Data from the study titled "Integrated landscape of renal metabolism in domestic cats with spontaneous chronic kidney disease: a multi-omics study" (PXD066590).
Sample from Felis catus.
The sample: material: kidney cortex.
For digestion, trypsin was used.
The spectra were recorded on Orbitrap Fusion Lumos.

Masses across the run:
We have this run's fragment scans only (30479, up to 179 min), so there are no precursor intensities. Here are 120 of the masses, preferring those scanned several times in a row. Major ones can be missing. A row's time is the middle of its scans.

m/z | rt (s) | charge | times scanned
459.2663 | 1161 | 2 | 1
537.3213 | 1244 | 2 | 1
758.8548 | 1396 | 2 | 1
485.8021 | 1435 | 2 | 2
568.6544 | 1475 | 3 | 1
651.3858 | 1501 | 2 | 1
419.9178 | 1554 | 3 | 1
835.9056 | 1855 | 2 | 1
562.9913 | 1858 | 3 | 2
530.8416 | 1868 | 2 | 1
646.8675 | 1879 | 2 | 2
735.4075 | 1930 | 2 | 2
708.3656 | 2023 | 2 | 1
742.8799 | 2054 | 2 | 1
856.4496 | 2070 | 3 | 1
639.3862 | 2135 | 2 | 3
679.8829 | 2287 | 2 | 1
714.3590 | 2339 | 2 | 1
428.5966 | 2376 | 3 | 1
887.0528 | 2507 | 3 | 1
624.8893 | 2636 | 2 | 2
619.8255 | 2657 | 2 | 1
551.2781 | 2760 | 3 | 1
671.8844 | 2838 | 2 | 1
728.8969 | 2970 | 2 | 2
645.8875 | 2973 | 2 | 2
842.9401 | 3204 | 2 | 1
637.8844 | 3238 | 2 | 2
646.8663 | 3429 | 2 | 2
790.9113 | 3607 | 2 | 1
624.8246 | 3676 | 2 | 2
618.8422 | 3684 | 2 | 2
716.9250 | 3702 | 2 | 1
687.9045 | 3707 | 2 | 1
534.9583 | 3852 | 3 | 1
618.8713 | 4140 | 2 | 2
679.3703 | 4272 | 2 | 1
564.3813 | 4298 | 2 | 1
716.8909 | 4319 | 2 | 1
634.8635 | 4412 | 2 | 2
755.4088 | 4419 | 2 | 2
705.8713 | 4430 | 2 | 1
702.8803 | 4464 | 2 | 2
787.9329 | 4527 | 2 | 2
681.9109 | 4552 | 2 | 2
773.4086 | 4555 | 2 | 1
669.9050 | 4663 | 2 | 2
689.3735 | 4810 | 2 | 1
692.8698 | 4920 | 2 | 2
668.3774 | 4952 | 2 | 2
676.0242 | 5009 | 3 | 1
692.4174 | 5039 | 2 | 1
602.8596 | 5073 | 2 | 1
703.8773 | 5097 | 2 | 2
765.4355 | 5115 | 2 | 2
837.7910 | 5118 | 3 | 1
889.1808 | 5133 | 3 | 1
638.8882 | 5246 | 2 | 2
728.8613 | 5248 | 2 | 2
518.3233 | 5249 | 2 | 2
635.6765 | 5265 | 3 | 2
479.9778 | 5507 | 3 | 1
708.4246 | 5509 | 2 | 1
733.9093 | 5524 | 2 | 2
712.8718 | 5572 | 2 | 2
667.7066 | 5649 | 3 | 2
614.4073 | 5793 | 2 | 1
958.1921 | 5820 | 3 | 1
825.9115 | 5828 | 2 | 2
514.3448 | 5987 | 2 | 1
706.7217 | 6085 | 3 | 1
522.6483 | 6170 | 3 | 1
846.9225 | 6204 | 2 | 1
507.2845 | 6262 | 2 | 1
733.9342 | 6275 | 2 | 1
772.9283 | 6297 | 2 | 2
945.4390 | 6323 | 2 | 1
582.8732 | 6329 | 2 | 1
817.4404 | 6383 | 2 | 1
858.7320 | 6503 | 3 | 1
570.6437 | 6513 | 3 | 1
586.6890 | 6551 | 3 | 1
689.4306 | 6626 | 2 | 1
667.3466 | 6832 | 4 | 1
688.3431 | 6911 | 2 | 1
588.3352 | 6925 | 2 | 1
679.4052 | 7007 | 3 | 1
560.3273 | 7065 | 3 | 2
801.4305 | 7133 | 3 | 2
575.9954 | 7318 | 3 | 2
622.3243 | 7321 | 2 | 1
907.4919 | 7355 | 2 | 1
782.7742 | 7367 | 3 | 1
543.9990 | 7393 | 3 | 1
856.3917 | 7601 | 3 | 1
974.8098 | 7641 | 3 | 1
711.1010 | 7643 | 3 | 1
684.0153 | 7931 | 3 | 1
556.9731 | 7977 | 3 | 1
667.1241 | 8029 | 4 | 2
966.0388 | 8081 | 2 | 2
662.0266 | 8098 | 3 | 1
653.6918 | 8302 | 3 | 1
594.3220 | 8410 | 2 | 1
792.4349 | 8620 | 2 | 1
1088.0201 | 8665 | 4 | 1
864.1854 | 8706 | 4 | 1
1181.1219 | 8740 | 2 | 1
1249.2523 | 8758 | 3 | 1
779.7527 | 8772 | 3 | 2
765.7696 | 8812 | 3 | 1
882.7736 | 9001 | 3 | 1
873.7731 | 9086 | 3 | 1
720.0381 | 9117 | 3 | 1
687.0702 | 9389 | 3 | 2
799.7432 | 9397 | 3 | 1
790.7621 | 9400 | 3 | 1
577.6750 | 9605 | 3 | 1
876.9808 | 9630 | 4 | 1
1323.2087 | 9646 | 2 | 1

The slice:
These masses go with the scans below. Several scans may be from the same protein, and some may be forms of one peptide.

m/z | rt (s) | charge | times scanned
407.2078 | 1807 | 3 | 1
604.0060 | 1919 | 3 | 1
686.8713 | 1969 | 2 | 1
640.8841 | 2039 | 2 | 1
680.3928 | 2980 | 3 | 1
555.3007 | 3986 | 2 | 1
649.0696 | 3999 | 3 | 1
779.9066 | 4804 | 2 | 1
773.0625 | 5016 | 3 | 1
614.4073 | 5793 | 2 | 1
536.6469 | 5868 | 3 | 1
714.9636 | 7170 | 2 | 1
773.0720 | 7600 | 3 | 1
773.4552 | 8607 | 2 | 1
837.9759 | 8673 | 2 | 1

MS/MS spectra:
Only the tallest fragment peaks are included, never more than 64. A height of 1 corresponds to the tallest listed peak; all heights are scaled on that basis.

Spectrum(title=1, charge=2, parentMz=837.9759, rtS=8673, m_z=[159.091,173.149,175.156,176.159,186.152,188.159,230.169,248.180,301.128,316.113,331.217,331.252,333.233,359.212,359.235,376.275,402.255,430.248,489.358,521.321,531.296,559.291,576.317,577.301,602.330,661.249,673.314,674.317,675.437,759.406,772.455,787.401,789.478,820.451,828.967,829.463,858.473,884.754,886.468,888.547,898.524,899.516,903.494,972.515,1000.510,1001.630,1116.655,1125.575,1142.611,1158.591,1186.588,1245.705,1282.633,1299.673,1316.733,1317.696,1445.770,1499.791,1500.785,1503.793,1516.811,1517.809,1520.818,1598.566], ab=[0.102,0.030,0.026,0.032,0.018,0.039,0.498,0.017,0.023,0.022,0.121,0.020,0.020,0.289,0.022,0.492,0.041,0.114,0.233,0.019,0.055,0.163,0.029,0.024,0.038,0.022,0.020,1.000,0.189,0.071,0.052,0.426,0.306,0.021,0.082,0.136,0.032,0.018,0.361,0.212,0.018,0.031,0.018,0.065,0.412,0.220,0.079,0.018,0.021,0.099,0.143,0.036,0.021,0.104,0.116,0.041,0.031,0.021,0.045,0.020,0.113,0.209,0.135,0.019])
Fragment annotation: [(674.317, "b4"), (230.169, "cleaved tag"), (376.275, "y1"), (787.401, "b5"), (1000.510, "b7"), (886.468, "b6"), (789.478, "y4"), (359.212, "b1"), (489.358, "y2"), (1001.630, "y6"), (888.547, "y5"), (675.437, "y3"), (559.291, "b3"), (1186.588, "b8"), (829.463, "p-NH3++"), (331.217, "a1"), (1316.733, "y9"), (430.248, "b2"), (1299.673, "b9"), (159.091, "imm W"), (1158.591, "a8"), (828.967, "p-H2O++"), (1116.655, "y7"), (759.406, "a5"), (972.515, "a7"), (531.296, "a3"), (772.455, "y4-NH3"), (402.255, "a2"), (1245.705, "y8"), (858.473, "a6"), (301.128, "int(NW)"), (316.113, "int(AED)")]
First choice: (tmt)-EAEDIVNWLK(tmt) - high, 99%
Source protein: Protein disulfide-isomerase (P4HB, A0ABI7YP54)

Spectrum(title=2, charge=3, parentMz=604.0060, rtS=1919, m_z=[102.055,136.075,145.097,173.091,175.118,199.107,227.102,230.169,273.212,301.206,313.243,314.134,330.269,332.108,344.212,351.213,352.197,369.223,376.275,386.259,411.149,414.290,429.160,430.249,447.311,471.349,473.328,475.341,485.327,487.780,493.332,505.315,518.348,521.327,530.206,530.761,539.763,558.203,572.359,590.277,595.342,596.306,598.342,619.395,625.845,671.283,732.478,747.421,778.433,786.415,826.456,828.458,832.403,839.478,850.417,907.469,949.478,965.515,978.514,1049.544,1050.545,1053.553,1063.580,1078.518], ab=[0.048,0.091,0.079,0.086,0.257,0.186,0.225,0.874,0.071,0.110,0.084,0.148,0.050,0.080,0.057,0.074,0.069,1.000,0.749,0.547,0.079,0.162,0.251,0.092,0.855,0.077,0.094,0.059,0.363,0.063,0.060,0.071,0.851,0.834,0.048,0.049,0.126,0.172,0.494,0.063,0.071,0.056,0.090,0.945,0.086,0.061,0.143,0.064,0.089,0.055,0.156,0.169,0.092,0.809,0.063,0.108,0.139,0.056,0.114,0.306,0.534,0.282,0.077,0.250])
Fragment annotation: [(619.395, "y4"), (230.169, "cleaved tag"), (447.311, "y2"), (518.348, "y3"), (521.327, "b2"), (376.275, "y1"), (429.160, "int(PESD)"), (1078.518, "b7"), (558.203, "int(PESDE)"), (314.134, "int(PES)"), (732.478, "y5"), (949.478, "b6"), (539.763, "b7++"), (136.075, "imm Y"), (332.108, "int(ESD)"), (1063.580, "y8"), (747.421, "b4"), (671.283, "int(PESDEL)"), (493.332, "a2"), (596.306, "b8++"), (530.761, "b7-H2O++"), (102.055, "imm E")]
First choice: YK(tmt)PESDELTAAK(tmt) - high, 99%
Source protein: Protein disulfide-isomerase (P4HB, A0ABI7YP54)

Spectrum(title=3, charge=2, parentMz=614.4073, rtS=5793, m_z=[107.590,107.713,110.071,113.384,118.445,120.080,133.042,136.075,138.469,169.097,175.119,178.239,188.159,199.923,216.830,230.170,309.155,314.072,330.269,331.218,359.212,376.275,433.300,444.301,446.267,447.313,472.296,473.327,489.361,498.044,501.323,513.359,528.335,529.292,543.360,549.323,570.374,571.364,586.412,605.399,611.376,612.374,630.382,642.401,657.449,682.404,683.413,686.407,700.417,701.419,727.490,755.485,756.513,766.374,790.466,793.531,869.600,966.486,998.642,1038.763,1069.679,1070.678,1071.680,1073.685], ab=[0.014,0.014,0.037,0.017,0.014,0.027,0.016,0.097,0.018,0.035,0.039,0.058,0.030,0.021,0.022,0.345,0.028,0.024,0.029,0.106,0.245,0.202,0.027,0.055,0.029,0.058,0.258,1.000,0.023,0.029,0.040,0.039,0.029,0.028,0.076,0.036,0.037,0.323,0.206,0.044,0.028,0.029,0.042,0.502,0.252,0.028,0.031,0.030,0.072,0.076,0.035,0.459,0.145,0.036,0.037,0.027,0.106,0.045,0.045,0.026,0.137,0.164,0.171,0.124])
Fragment annotation: [(473.327, "y2"), (642.401, "b4"), (755.485, "b5"), (230.170, "cleaved tag"), (571.364, "b3"), (472.296, "b2"), (657.449, "y4"), (359.212, "b1"), (586.412, "y3"), (376.275, "y1"), (756.513, "y5"), (331.218, "a1"), (869.600, "y6"), (444.301, "a2"), (605.399, "p-H2O++"), (727.490, "a5")]
First choice: (tmt)-ELVALPK(tmt) - high, 99%
Source protein: Leucine rich repeat containing 59 (LRRC59, A0ABI8ADK7)

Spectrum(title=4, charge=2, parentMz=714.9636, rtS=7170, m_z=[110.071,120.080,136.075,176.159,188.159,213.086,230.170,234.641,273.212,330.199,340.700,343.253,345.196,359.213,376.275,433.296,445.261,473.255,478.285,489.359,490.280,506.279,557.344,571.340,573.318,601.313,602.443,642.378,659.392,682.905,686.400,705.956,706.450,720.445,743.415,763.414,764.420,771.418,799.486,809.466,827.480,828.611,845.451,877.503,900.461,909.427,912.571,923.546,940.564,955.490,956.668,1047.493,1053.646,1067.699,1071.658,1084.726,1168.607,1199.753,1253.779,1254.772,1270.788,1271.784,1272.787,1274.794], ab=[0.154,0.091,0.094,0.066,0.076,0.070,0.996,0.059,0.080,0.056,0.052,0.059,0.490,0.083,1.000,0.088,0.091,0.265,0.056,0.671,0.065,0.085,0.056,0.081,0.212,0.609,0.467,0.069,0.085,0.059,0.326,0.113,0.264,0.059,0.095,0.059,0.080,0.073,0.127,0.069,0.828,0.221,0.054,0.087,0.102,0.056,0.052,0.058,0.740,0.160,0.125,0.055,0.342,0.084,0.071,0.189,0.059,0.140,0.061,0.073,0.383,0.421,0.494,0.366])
Fragment annotation: [(376.275, "y1"), (230.170, "cleaved tag"), (827.480, "b5"), (940.564, "b6"), (489.359, "y2"), (601.313, "b3"), (345.196, "b1"), (602.443, "y3"), (1053.646, "b7"), (473.255, "b2"), (706.450, "p-NH3++"), (828.611, "y5"), (573.318, "a3"), (1084.726, "y7"), (799.486, "a5"), (956.668, "y6"), (705.956, "p-H2O++"), (445.261, "a2"), (1067.699, "y7-NH3"), (809.466, "b5-H2O"), (923.546, "b6-NH3"), (912.571, "a6")]
First choice: (tmt)-DQQLLLLK(tmt) - high, 99%
Source protein: Lysophosphatidylglycerol acyltransferase 1 (LPGAT1, A0ABI7W739)

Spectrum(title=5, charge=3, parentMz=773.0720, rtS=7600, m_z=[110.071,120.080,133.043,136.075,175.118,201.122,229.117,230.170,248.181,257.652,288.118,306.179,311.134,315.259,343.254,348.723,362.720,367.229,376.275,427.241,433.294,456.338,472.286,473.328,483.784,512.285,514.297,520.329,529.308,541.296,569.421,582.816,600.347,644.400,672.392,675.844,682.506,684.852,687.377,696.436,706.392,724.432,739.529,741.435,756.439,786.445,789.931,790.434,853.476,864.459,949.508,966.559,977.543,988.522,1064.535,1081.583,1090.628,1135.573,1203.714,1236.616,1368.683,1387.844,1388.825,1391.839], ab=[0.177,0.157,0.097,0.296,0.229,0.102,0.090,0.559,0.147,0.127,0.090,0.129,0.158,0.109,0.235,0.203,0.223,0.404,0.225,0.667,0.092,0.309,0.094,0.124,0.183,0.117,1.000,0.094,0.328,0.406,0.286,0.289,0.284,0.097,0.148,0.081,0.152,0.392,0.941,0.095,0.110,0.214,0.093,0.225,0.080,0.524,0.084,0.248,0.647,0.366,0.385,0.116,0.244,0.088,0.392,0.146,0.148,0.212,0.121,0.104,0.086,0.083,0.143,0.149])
Fragment annotation: [(514.297, "b2"), (687.377, "y7"), (427.241, "b5++"), (853.476, "b5"), (230.170, "cleaved tag"), (786.445, "y8"), (541.296, "b7++"), (367.229, "b1"), (684.852, "b10++"), (1064.535, "y10"), (949.508, "y9"), (529.308, "y5"), (136.075, "imm Y"), (582.816, "b8-H2O++"), (600.347, "y6"), (175.118, "y1"), (362.720, "b4++"), (724.432, "b4"), (1135.573, "y11"), (483.784, "b6++"), (110.071, "imm H"), (120.080, "imm F"), (1081.583, "b7"), (306.179, "b3++"), (257.652, "b2++"), (512.285, "y5-NH3"), (966.559, "b6"), (1236.616, "y12"), (201.122, "int(SI)"), (696.436, "a4"), (472.286, "y4"), (229.117, "int(ID)"), (288.118, "int(DTA)"), (675.844, "b10-H2O++")]
First choice: (tmt)-HFPIEIDTADYVSAGPSIR - high, 99%
Source protein: Small ribosomal subunit protein mS35 mitochondrial conserved domain-containing protein (MRPS35, A0ABI7XJM2)

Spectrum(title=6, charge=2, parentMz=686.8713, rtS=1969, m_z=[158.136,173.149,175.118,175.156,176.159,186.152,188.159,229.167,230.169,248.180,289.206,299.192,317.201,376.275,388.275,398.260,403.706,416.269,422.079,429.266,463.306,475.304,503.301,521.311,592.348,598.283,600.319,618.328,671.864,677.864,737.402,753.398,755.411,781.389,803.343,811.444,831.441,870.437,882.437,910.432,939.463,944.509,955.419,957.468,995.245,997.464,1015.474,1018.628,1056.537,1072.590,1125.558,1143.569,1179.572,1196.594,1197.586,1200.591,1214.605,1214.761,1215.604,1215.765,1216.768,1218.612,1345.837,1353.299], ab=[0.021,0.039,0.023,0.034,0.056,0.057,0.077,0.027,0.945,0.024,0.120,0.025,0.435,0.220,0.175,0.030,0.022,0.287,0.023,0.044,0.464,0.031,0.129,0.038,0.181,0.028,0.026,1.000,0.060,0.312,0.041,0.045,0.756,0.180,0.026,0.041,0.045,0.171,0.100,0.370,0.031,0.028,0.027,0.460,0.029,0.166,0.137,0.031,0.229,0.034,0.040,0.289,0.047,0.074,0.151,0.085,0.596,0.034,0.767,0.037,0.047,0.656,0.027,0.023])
Fragment annotation: [(618.328, "b4"), (230.169, "cleaved tag"), (755.411, "y4"), (463.306, "y2"), (957.468, "y6"), (317.201, "b1"), (910.432, "b6"), (677.864, "p-H2O++"), (416.269, "b2"), (1056.537, "y7"), (376.275, "y1"), (592.348, "y3"), (781.389, "b5"), (388.275, "a2"), (870.437, "y5"), (997.464, "b7"), (503.301, "b3"), (289.206, "a1"), (882.437, "a6"), (753.398, "a5"), (737.402, "y4-H2O"), (475.304, "a3"), (939.463, "y6-H2O"), (398.260, "b2-H2O"), (600.319, "b4-H2O")]
First choice: (tmt)-SVSDYESK(tmt) - high, 99%
Source protein: Protein disulfide-isomerase (P4HB, A0ABI7YP54)

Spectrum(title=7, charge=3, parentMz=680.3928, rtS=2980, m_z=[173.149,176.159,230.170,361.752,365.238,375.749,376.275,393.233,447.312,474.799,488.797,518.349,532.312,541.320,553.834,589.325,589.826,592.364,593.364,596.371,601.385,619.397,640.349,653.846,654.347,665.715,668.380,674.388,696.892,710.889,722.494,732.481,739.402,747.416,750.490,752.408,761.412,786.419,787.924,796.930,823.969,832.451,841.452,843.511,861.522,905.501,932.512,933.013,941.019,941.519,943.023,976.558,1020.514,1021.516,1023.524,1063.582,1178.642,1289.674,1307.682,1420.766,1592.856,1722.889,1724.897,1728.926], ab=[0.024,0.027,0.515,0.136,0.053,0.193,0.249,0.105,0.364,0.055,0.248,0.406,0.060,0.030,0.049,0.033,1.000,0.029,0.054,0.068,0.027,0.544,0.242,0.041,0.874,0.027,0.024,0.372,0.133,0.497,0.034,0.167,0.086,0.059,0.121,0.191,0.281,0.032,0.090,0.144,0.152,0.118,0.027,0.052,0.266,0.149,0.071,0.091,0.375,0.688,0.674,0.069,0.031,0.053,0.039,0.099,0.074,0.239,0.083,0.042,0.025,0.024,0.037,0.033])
Relative to scan 2, the neutral mass is about 229.16 Da heavier. The peaks in common include scan 2's y1, y2, y3, y4, y5 and y8. Moved by the same mass, divided by the ion's charge: scan 2's b2 to 750.490, b6 to 1178.642, b7 to 1307.682, b7++ to 654.347, b8++ to 710.889.
Fragment annotation: [(589.826, "b6++"), (654.347, "b7++"), (619.397, "y4"), (230.170, "cleaved tag"), (710.889, "b8++"), (518.349, "y3"), (674.388, "p-H2O+++"), (447.312, "y2"), (761.412, "b9++"), (861.522, "y6"), (376.275, "y1"), (488.797, "b4++"), (1289.674, "y10"), (375.749, "b2++"), (752.408, "b9-H2O++"), (732.481, "y5"), (823.969, "y11++"), (796.930, "b10++"), (750.490, "b2"), (832.451, "b11++"), (393.233, "b1"), (1063.582, "y8"), (787.924, "b10-H2O++"), (1307.682, "b7"), (1178.642, "b6"), (976.558, "y7"), (532.312, "b5++"), (365.238, "a1"), (843.511, "y6-H2O"), (1420.766, "b8"), (722.494, "a2"), (601.385, "y4-H2O"), (1592.856, "b10")]
First choice: (tmt)-YK(tmt)PESDELTAAK(tmt) - high, 99%
Source protein: Protein disulfide-isomerase (P4HB, A0ABI7YP54)

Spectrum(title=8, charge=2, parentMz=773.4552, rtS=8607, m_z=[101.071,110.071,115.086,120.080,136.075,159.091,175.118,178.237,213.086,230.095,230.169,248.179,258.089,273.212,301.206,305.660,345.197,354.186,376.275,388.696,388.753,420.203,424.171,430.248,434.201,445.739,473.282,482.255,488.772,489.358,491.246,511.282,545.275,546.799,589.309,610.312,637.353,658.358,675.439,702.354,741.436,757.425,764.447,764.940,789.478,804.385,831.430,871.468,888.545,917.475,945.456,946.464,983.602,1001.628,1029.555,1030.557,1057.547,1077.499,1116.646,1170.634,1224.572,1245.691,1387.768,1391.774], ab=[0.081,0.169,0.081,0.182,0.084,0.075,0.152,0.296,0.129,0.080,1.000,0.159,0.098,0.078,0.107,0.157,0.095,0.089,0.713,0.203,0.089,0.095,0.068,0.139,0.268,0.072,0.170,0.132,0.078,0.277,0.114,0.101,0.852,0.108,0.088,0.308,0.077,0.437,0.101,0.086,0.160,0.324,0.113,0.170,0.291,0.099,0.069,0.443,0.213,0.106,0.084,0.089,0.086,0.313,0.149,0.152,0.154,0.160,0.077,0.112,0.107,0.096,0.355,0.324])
Compared with scan 1, the neutral mass is about 129.04 Da lighter. Shared peaks include scan 1's y1, y2, y3, y4, y5, y6 and y8. Shifted by that mass: scan 1's b2 to 301.206 (b1 here), b3 to 430.248 (b2 here), b4 to 545.275 (b3 here), b5 to 658.358 (b4 here), b6 to 757.425 (b5 here).
Fragment annotation: [(230.169, "cleaved tag"), (545.275, "b3"), (376.275, "y1"), (871.468, "b6"), (658.358, "b4"), (757.425, "b5"), (1001.628, "y6"), (789.478, "y4"), (489.358, "y2"), (888.545, "y5"), (764.940, "p-NH3++"), (1057.547, "b7"), (1030.557, "a7 isotope"), (1029.555, "a7"), (430.248, "b2"), (764.447, "p-H2O++"), (1170.634, "b8"), (301.206, "b1"), (675.439, "y3"), (1245.691, "y8"), (273.212, "a1"), (159.091, "imm W")]
First choice: (tmt)-AEDIVNWLK(tmt) - high, 99%
Source protein: Protein disulfide-isomerase (P4HB, A0ABI7YP54)

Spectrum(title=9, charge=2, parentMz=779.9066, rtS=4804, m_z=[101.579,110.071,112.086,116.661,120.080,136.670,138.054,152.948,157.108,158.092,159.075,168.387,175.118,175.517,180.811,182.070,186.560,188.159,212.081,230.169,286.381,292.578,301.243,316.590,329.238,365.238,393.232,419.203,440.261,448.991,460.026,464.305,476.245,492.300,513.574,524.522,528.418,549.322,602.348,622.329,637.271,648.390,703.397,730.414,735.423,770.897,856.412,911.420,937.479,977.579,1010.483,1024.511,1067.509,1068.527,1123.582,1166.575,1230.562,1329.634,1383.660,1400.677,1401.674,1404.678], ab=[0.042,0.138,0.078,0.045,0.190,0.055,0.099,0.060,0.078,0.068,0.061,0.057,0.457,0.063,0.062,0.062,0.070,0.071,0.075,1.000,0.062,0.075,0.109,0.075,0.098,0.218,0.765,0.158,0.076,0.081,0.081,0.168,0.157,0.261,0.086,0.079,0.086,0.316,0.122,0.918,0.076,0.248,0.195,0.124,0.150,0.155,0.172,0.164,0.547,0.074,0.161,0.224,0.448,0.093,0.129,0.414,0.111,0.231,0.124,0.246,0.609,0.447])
Fragment annotation: [(230.169, "cleaved tag"), (622.329, "y6"), (393.232, "b1"), (937.479, "b7"), (175.118, "y1"), (1067.509, "y11"), (1166.575, "y12"), (549.322, "b3"), (492.300, "b2"), (648.390, "b4"), (1024.511, "b8"), (365.238, "a1"), (120.080, "imm F"), (464.305, "a2"), (911.420, "y9"), (1010.483, "y10"), (419.203, "y4-NH3"), (770.897, "p-H2O++"), (735.423, "b5"), (1123.582, "b9"), (157.108, "y1-H2O"), (112.086, "imm R-NH3"), (158.092, "y1-NH3")]
First choice: (tmt)-YVGVSSDSVGGFR - high, 99%
Source protein: ENTH domain-containing protein (CLINT1, A0ABI7WVI9)

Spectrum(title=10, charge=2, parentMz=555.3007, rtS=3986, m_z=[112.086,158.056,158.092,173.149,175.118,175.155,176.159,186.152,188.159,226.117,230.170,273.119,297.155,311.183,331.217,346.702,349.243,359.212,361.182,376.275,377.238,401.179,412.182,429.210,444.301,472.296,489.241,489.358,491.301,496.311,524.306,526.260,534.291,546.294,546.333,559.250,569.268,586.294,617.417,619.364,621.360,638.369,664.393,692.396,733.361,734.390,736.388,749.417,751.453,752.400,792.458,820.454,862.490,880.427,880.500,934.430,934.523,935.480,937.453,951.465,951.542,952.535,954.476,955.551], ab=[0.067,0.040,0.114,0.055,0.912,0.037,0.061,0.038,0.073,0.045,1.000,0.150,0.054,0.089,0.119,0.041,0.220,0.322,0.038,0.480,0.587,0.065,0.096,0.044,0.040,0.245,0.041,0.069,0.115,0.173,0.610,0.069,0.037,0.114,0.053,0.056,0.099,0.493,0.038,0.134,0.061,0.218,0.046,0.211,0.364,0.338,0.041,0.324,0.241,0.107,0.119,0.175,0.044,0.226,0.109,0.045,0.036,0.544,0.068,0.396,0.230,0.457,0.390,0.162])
Fragment annotation: [(230.170, "cleaved tag"), (175.118, "y1"), (524.306, "b2"), (377.238, "b1"), (935.480, "b7"), (586.294, "y6"), (733.361, "y7"), (749.417, "b5"), (349.243, "a1"), (692.396, "b4"), (820.454, "b6"), (496.311, "a2"), (273.119, "y2-NH3"), (792.458, "a6"), (546.294, "p-H2O++"), (158.092, "y1-NH3"), (569.268, "y6-NH3"), (412.182, "int(PAGAD)"), (112.086, "imm R-NH3"), (401.179, "y4-NH3"), (621.360, "b3"), (297.155, "int(PAGA)"), (226.117, "int(PAG)"), (489.241, "y5"), (361.182, "y3")]
First choice: (tmt)-FFPAGADR - high, 99%
Source protein: Protein disulfide-isomerase (P4HB, A0ABI7YP54)

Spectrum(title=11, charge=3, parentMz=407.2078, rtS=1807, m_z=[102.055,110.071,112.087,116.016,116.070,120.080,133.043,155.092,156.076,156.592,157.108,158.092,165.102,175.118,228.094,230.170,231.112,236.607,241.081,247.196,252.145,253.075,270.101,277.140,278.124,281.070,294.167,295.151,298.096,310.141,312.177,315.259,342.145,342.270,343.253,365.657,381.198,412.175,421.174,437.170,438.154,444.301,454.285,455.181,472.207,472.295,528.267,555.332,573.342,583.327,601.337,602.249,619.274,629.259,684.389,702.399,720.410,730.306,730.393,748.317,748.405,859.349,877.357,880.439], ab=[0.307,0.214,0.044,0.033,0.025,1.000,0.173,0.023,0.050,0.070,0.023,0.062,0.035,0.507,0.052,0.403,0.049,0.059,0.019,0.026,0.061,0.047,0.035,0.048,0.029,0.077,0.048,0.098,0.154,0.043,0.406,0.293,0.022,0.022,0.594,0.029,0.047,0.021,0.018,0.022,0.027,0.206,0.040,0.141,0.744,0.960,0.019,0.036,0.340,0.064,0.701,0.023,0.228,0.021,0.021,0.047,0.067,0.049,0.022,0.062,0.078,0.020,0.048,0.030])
Fragment annotation: [(120.080, "imm F"), (472.295, "b2"), (472.207, "y3"), (601.337, "b3"), (343.253, "b1"), (175.118, "y1"), (312.177, "y2"), (230.170, "cleaved tag"), (573.342, "a3"), (102.055, "imm E"), (315.259, "a1"), (619.274, "y4"), (110.071, "imm H"), (444.301, "a2"), (133.043, "imm C(cam)"), (298.096, "int(C(cam)H)"), (455.181, "y3-NH3"), (295.151, "y2-NH3"), (748.405, "b4"), (156.592, "y2++"), (720.410, "a4"), (583.327, "b3-H2O"), (748.317, "y5"), (158.092, "y1-NH3"), (236.607, "y3++"), (228.094, "y3-NH3++"), (730.306, "y5-H2O"), (294.167, "y2-H2O"), (877.357, "y6"), (112.087, "imm R-NH3"), (310.141, "y4++"), (454.285, "b2-H2O"), (270.101, "int(C(cam)H-CO)"), (365.657, "y5-H2O++"), (602.249, "y4-NH3"), (157.108, "y1-H2O"), (730.393, "b4-H2O"), (859.349, "y6-H2O")]
First choice: (tmt)-IEEFC(cam)HR - high, 99%
Source protein: Protein disulfide-isomerase (P4HB, A0ABI7YP54)

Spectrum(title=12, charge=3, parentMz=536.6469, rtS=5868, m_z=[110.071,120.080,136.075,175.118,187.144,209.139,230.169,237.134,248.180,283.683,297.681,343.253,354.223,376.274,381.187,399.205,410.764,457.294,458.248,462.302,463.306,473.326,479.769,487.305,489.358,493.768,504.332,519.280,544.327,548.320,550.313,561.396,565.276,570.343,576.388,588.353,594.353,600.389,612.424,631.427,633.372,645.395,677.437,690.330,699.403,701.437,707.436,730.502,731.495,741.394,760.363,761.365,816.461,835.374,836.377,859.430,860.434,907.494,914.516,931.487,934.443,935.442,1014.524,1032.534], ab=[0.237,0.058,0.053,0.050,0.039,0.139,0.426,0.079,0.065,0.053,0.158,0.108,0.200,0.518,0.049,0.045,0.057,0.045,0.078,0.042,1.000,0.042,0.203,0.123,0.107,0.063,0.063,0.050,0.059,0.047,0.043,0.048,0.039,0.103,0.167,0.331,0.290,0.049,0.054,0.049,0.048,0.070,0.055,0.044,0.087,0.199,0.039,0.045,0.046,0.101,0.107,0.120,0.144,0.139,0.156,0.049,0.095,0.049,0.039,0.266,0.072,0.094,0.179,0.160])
Fragment annotation: [(463.306, "y2"), (376.274, "y1"), (230.169, "cleaved tag"), (588.353, "b4"), (931.487, "b7"), (701.437, "b5"), (1014.524, "b8-H2O"), (576.388, "y3"), (1032.534, "b8"), (816.461, "b6"), (487.305, "b3"), (343.253, "b1"), (570.343, "b4-H2O"), (677.437, "y4"), (907.494, "y6")]
First choice: (tmt)-IGSTIDDTISK(tmt) - high, 99%
Source protein: ENTH domain-containing protein (CLINT1, A0ABI7WVI9)

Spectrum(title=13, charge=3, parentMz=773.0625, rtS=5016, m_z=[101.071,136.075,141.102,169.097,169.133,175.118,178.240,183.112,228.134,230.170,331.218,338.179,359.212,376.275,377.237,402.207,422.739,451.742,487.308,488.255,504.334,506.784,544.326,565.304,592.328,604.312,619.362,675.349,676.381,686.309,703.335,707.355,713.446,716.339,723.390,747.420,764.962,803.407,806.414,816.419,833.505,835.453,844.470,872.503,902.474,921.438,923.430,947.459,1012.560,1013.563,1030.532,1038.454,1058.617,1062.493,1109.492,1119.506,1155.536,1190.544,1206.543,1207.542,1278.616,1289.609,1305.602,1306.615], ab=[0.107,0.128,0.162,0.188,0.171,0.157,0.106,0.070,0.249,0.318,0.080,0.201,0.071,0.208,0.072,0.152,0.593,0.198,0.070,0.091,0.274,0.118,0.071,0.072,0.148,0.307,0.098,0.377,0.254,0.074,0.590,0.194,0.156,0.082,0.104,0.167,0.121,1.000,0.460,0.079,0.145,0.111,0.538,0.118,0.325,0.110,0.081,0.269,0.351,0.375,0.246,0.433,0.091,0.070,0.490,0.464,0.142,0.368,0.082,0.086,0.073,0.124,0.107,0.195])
Fragment annotation: [(422.739, "y6++"), (844.470, "y6"), (1109.492, "b8"), (1038.454, "b7"), (1013.563, "y8 isotope"), (1012.560, "y8"), (230.170, "cleaved tag"), (504.334, "y2"), (676.381, "y4"), (376.275, "y1"), (707.355, "b4"), (747.420, "y5"), (592.328, "b3"), (506.784, "y8++"), (101.071, "imm Q"), (619.362, "y3"), (1207.542, "b9 isotope"), (1206.543, "b9"), (923.430, "b6"), (377.237, "b1"), (487.308, "y2-NH3")]
First choice: (tmt)-FSQDTDDAPVPAPAGDQK(tmt) - high, 99%
Source protein: Nucleobindin-1 (NUCB1, A0ABI8A8E5)

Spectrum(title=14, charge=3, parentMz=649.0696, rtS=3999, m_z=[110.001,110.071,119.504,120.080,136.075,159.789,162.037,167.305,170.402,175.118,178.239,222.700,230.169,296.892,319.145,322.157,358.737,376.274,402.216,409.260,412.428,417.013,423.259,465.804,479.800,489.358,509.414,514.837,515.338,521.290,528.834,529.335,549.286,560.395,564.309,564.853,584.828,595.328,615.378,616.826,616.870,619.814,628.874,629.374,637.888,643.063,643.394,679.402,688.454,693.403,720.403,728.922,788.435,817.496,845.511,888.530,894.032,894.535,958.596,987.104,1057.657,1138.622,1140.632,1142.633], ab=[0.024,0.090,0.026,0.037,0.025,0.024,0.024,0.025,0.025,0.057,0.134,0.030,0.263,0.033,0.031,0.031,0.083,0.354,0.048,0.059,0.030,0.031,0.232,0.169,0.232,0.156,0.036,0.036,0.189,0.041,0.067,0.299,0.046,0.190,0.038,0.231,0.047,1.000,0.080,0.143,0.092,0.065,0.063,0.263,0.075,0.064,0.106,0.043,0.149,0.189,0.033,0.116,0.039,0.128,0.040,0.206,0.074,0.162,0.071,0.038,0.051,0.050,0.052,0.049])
Fragment annotation: [(376.274, "y1"), (529.335, "b5++"), (230.169, "cleaved tag"), (629.374, "b7++"), (479.800, "b4++"), (423.259, "b3++"), (564.853, "b6++"), (888.530, "y6"), (560.395, "y3"), (693.403, "b8++"), (489.358, "y2"), (688.454, "y4"), (817.496, "y5"), (728.922, "b9++"), (643.394, "p-NH3+++"), (358.737, "b2++"), (958.596, "b4"), (643.063, "p-H2O+++"), (1057.657, "b5"), (845.511, "b3"), (720.403, "b9-NH3++")]
First choice: (tmt)-K(tmt)EELVAEQAIK(tmt) - medium, 80% / (tmt)-K(tmt)EELVAEQALK(tmt) - very low, 20%
Leucine and isoleucine cannot be told apart here.
Source protein: Basic leucine zipper and W2 domains 1 (A0ABI7ZY11)

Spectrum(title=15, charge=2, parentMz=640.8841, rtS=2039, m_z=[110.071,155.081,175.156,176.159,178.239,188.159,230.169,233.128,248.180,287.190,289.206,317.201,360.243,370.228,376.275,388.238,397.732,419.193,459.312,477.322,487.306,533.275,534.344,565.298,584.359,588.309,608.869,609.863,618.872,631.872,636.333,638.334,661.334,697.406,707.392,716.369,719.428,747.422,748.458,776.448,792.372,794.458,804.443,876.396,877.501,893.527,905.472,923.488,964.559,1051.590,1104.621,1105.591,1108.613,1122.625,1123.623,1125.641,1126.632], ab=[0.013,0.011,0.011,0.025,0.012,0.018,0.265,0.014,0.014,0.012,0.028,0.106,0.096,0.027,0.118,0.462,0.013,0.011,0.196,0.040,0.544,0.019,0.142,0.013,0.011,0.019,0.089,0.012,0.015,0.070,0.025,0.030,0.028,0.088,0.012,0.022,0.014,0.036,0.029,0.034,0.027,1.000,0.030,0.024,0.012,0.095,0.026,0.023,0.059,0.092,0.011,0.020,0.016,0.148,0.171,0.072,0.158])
Fragment annotation: [(794.458, "y5"), (487.306, "b3"), (388.238, "b2"), (230.169, "cleaved tag"), (459.312, "a3"), (534.344, "y3"), (376.275, "y1"), (317.201, "b1"), (360.243, "a2"), (893.527, "y6"), (697.406, "y4"), (631.872, "p-H2O++"), (964.559, "y7"), (477.322, "y2"), (747.422, "b5"), (776.448, "y5-H2O"), (804.443, "b6"), (289.206, "a1"), (370.228, "b2-H2O"), (719.428, "a5"), (397.732, "y5++"), (419.193, "int(PYGT)"), (584.359, "b4")]
First choice: (tmt)-SAVPYGTK(tmt) - high, 99%
Source protein: Kynurenine 3-monooxygenase (KMO, A0ABI7WF44)

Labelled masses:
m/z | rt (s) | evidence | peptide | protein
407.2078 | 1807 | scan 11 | (tmt)-IEEFC(cam)HR | P4HB
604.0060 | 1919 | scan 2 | YK(tmt)PESDELTAAK(tmt) | P4HB
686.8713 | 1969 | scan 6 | (tmt)-SVSDYESK(tmt) | P4HB
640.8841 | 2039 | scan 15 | (tmt)-SAVPYGTK(tmt) | KMO
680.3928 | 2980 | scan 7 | (tmt)-YK(tmt)PESDELTAAK(tmt) | P4HB
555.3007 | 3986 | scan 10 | (tmt)-FFPAGADR | P4HB
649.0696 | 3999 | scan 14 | (tmt)-K(tmt)EELVAEQAIK(tmt) (I or L uncertain) | Basic leucine zipper and W2 domains 1 (A0ABI7ZY11)
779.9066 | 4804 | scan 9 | (tmt)-YVGVSSDSVGGFR | CLINT1
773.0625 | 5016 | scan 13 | (tmt)-FSQDTDDAPVPAPAGDQK(tmt) | NUCB1
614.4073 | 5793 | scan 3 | (tmt)-ELVALPK(tmt) | LRRC59
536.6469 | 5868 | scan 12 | (tmt)-IGSTIDDTISK(tmt) | CLINT1
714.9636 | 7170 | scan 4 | (tmt)-DQQLLLLK(tmt) | LPGAT1
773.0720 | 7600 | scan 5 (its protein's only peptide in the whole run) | (tmt)-HFPIEIDTADYVSAGPSIR | MRPS35 (rests on one peptide)
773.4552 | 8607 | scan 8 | (tmt)-AEDIVNWLK(tmt) | P4HB
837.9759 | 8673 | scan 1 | (tmt)-EAEDIVNWLK(tmt) | P4HB

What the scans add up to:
- Scans 1, 2, 6, 7, 8, 10 and 11: 6 peptides of Protein disulfide-isomerase (P4HB, A0ABI7YP54). These scans cover residues 123-132, 266-273, 329-347 and 447-454 of its 510 residues.
- Scans 9 and 12: 2 peptides of ENTH domain-containing protein (CLINT1, A0ABI7WVI9). These scans cover residues 159-171 and 208-218 of its 643 residues.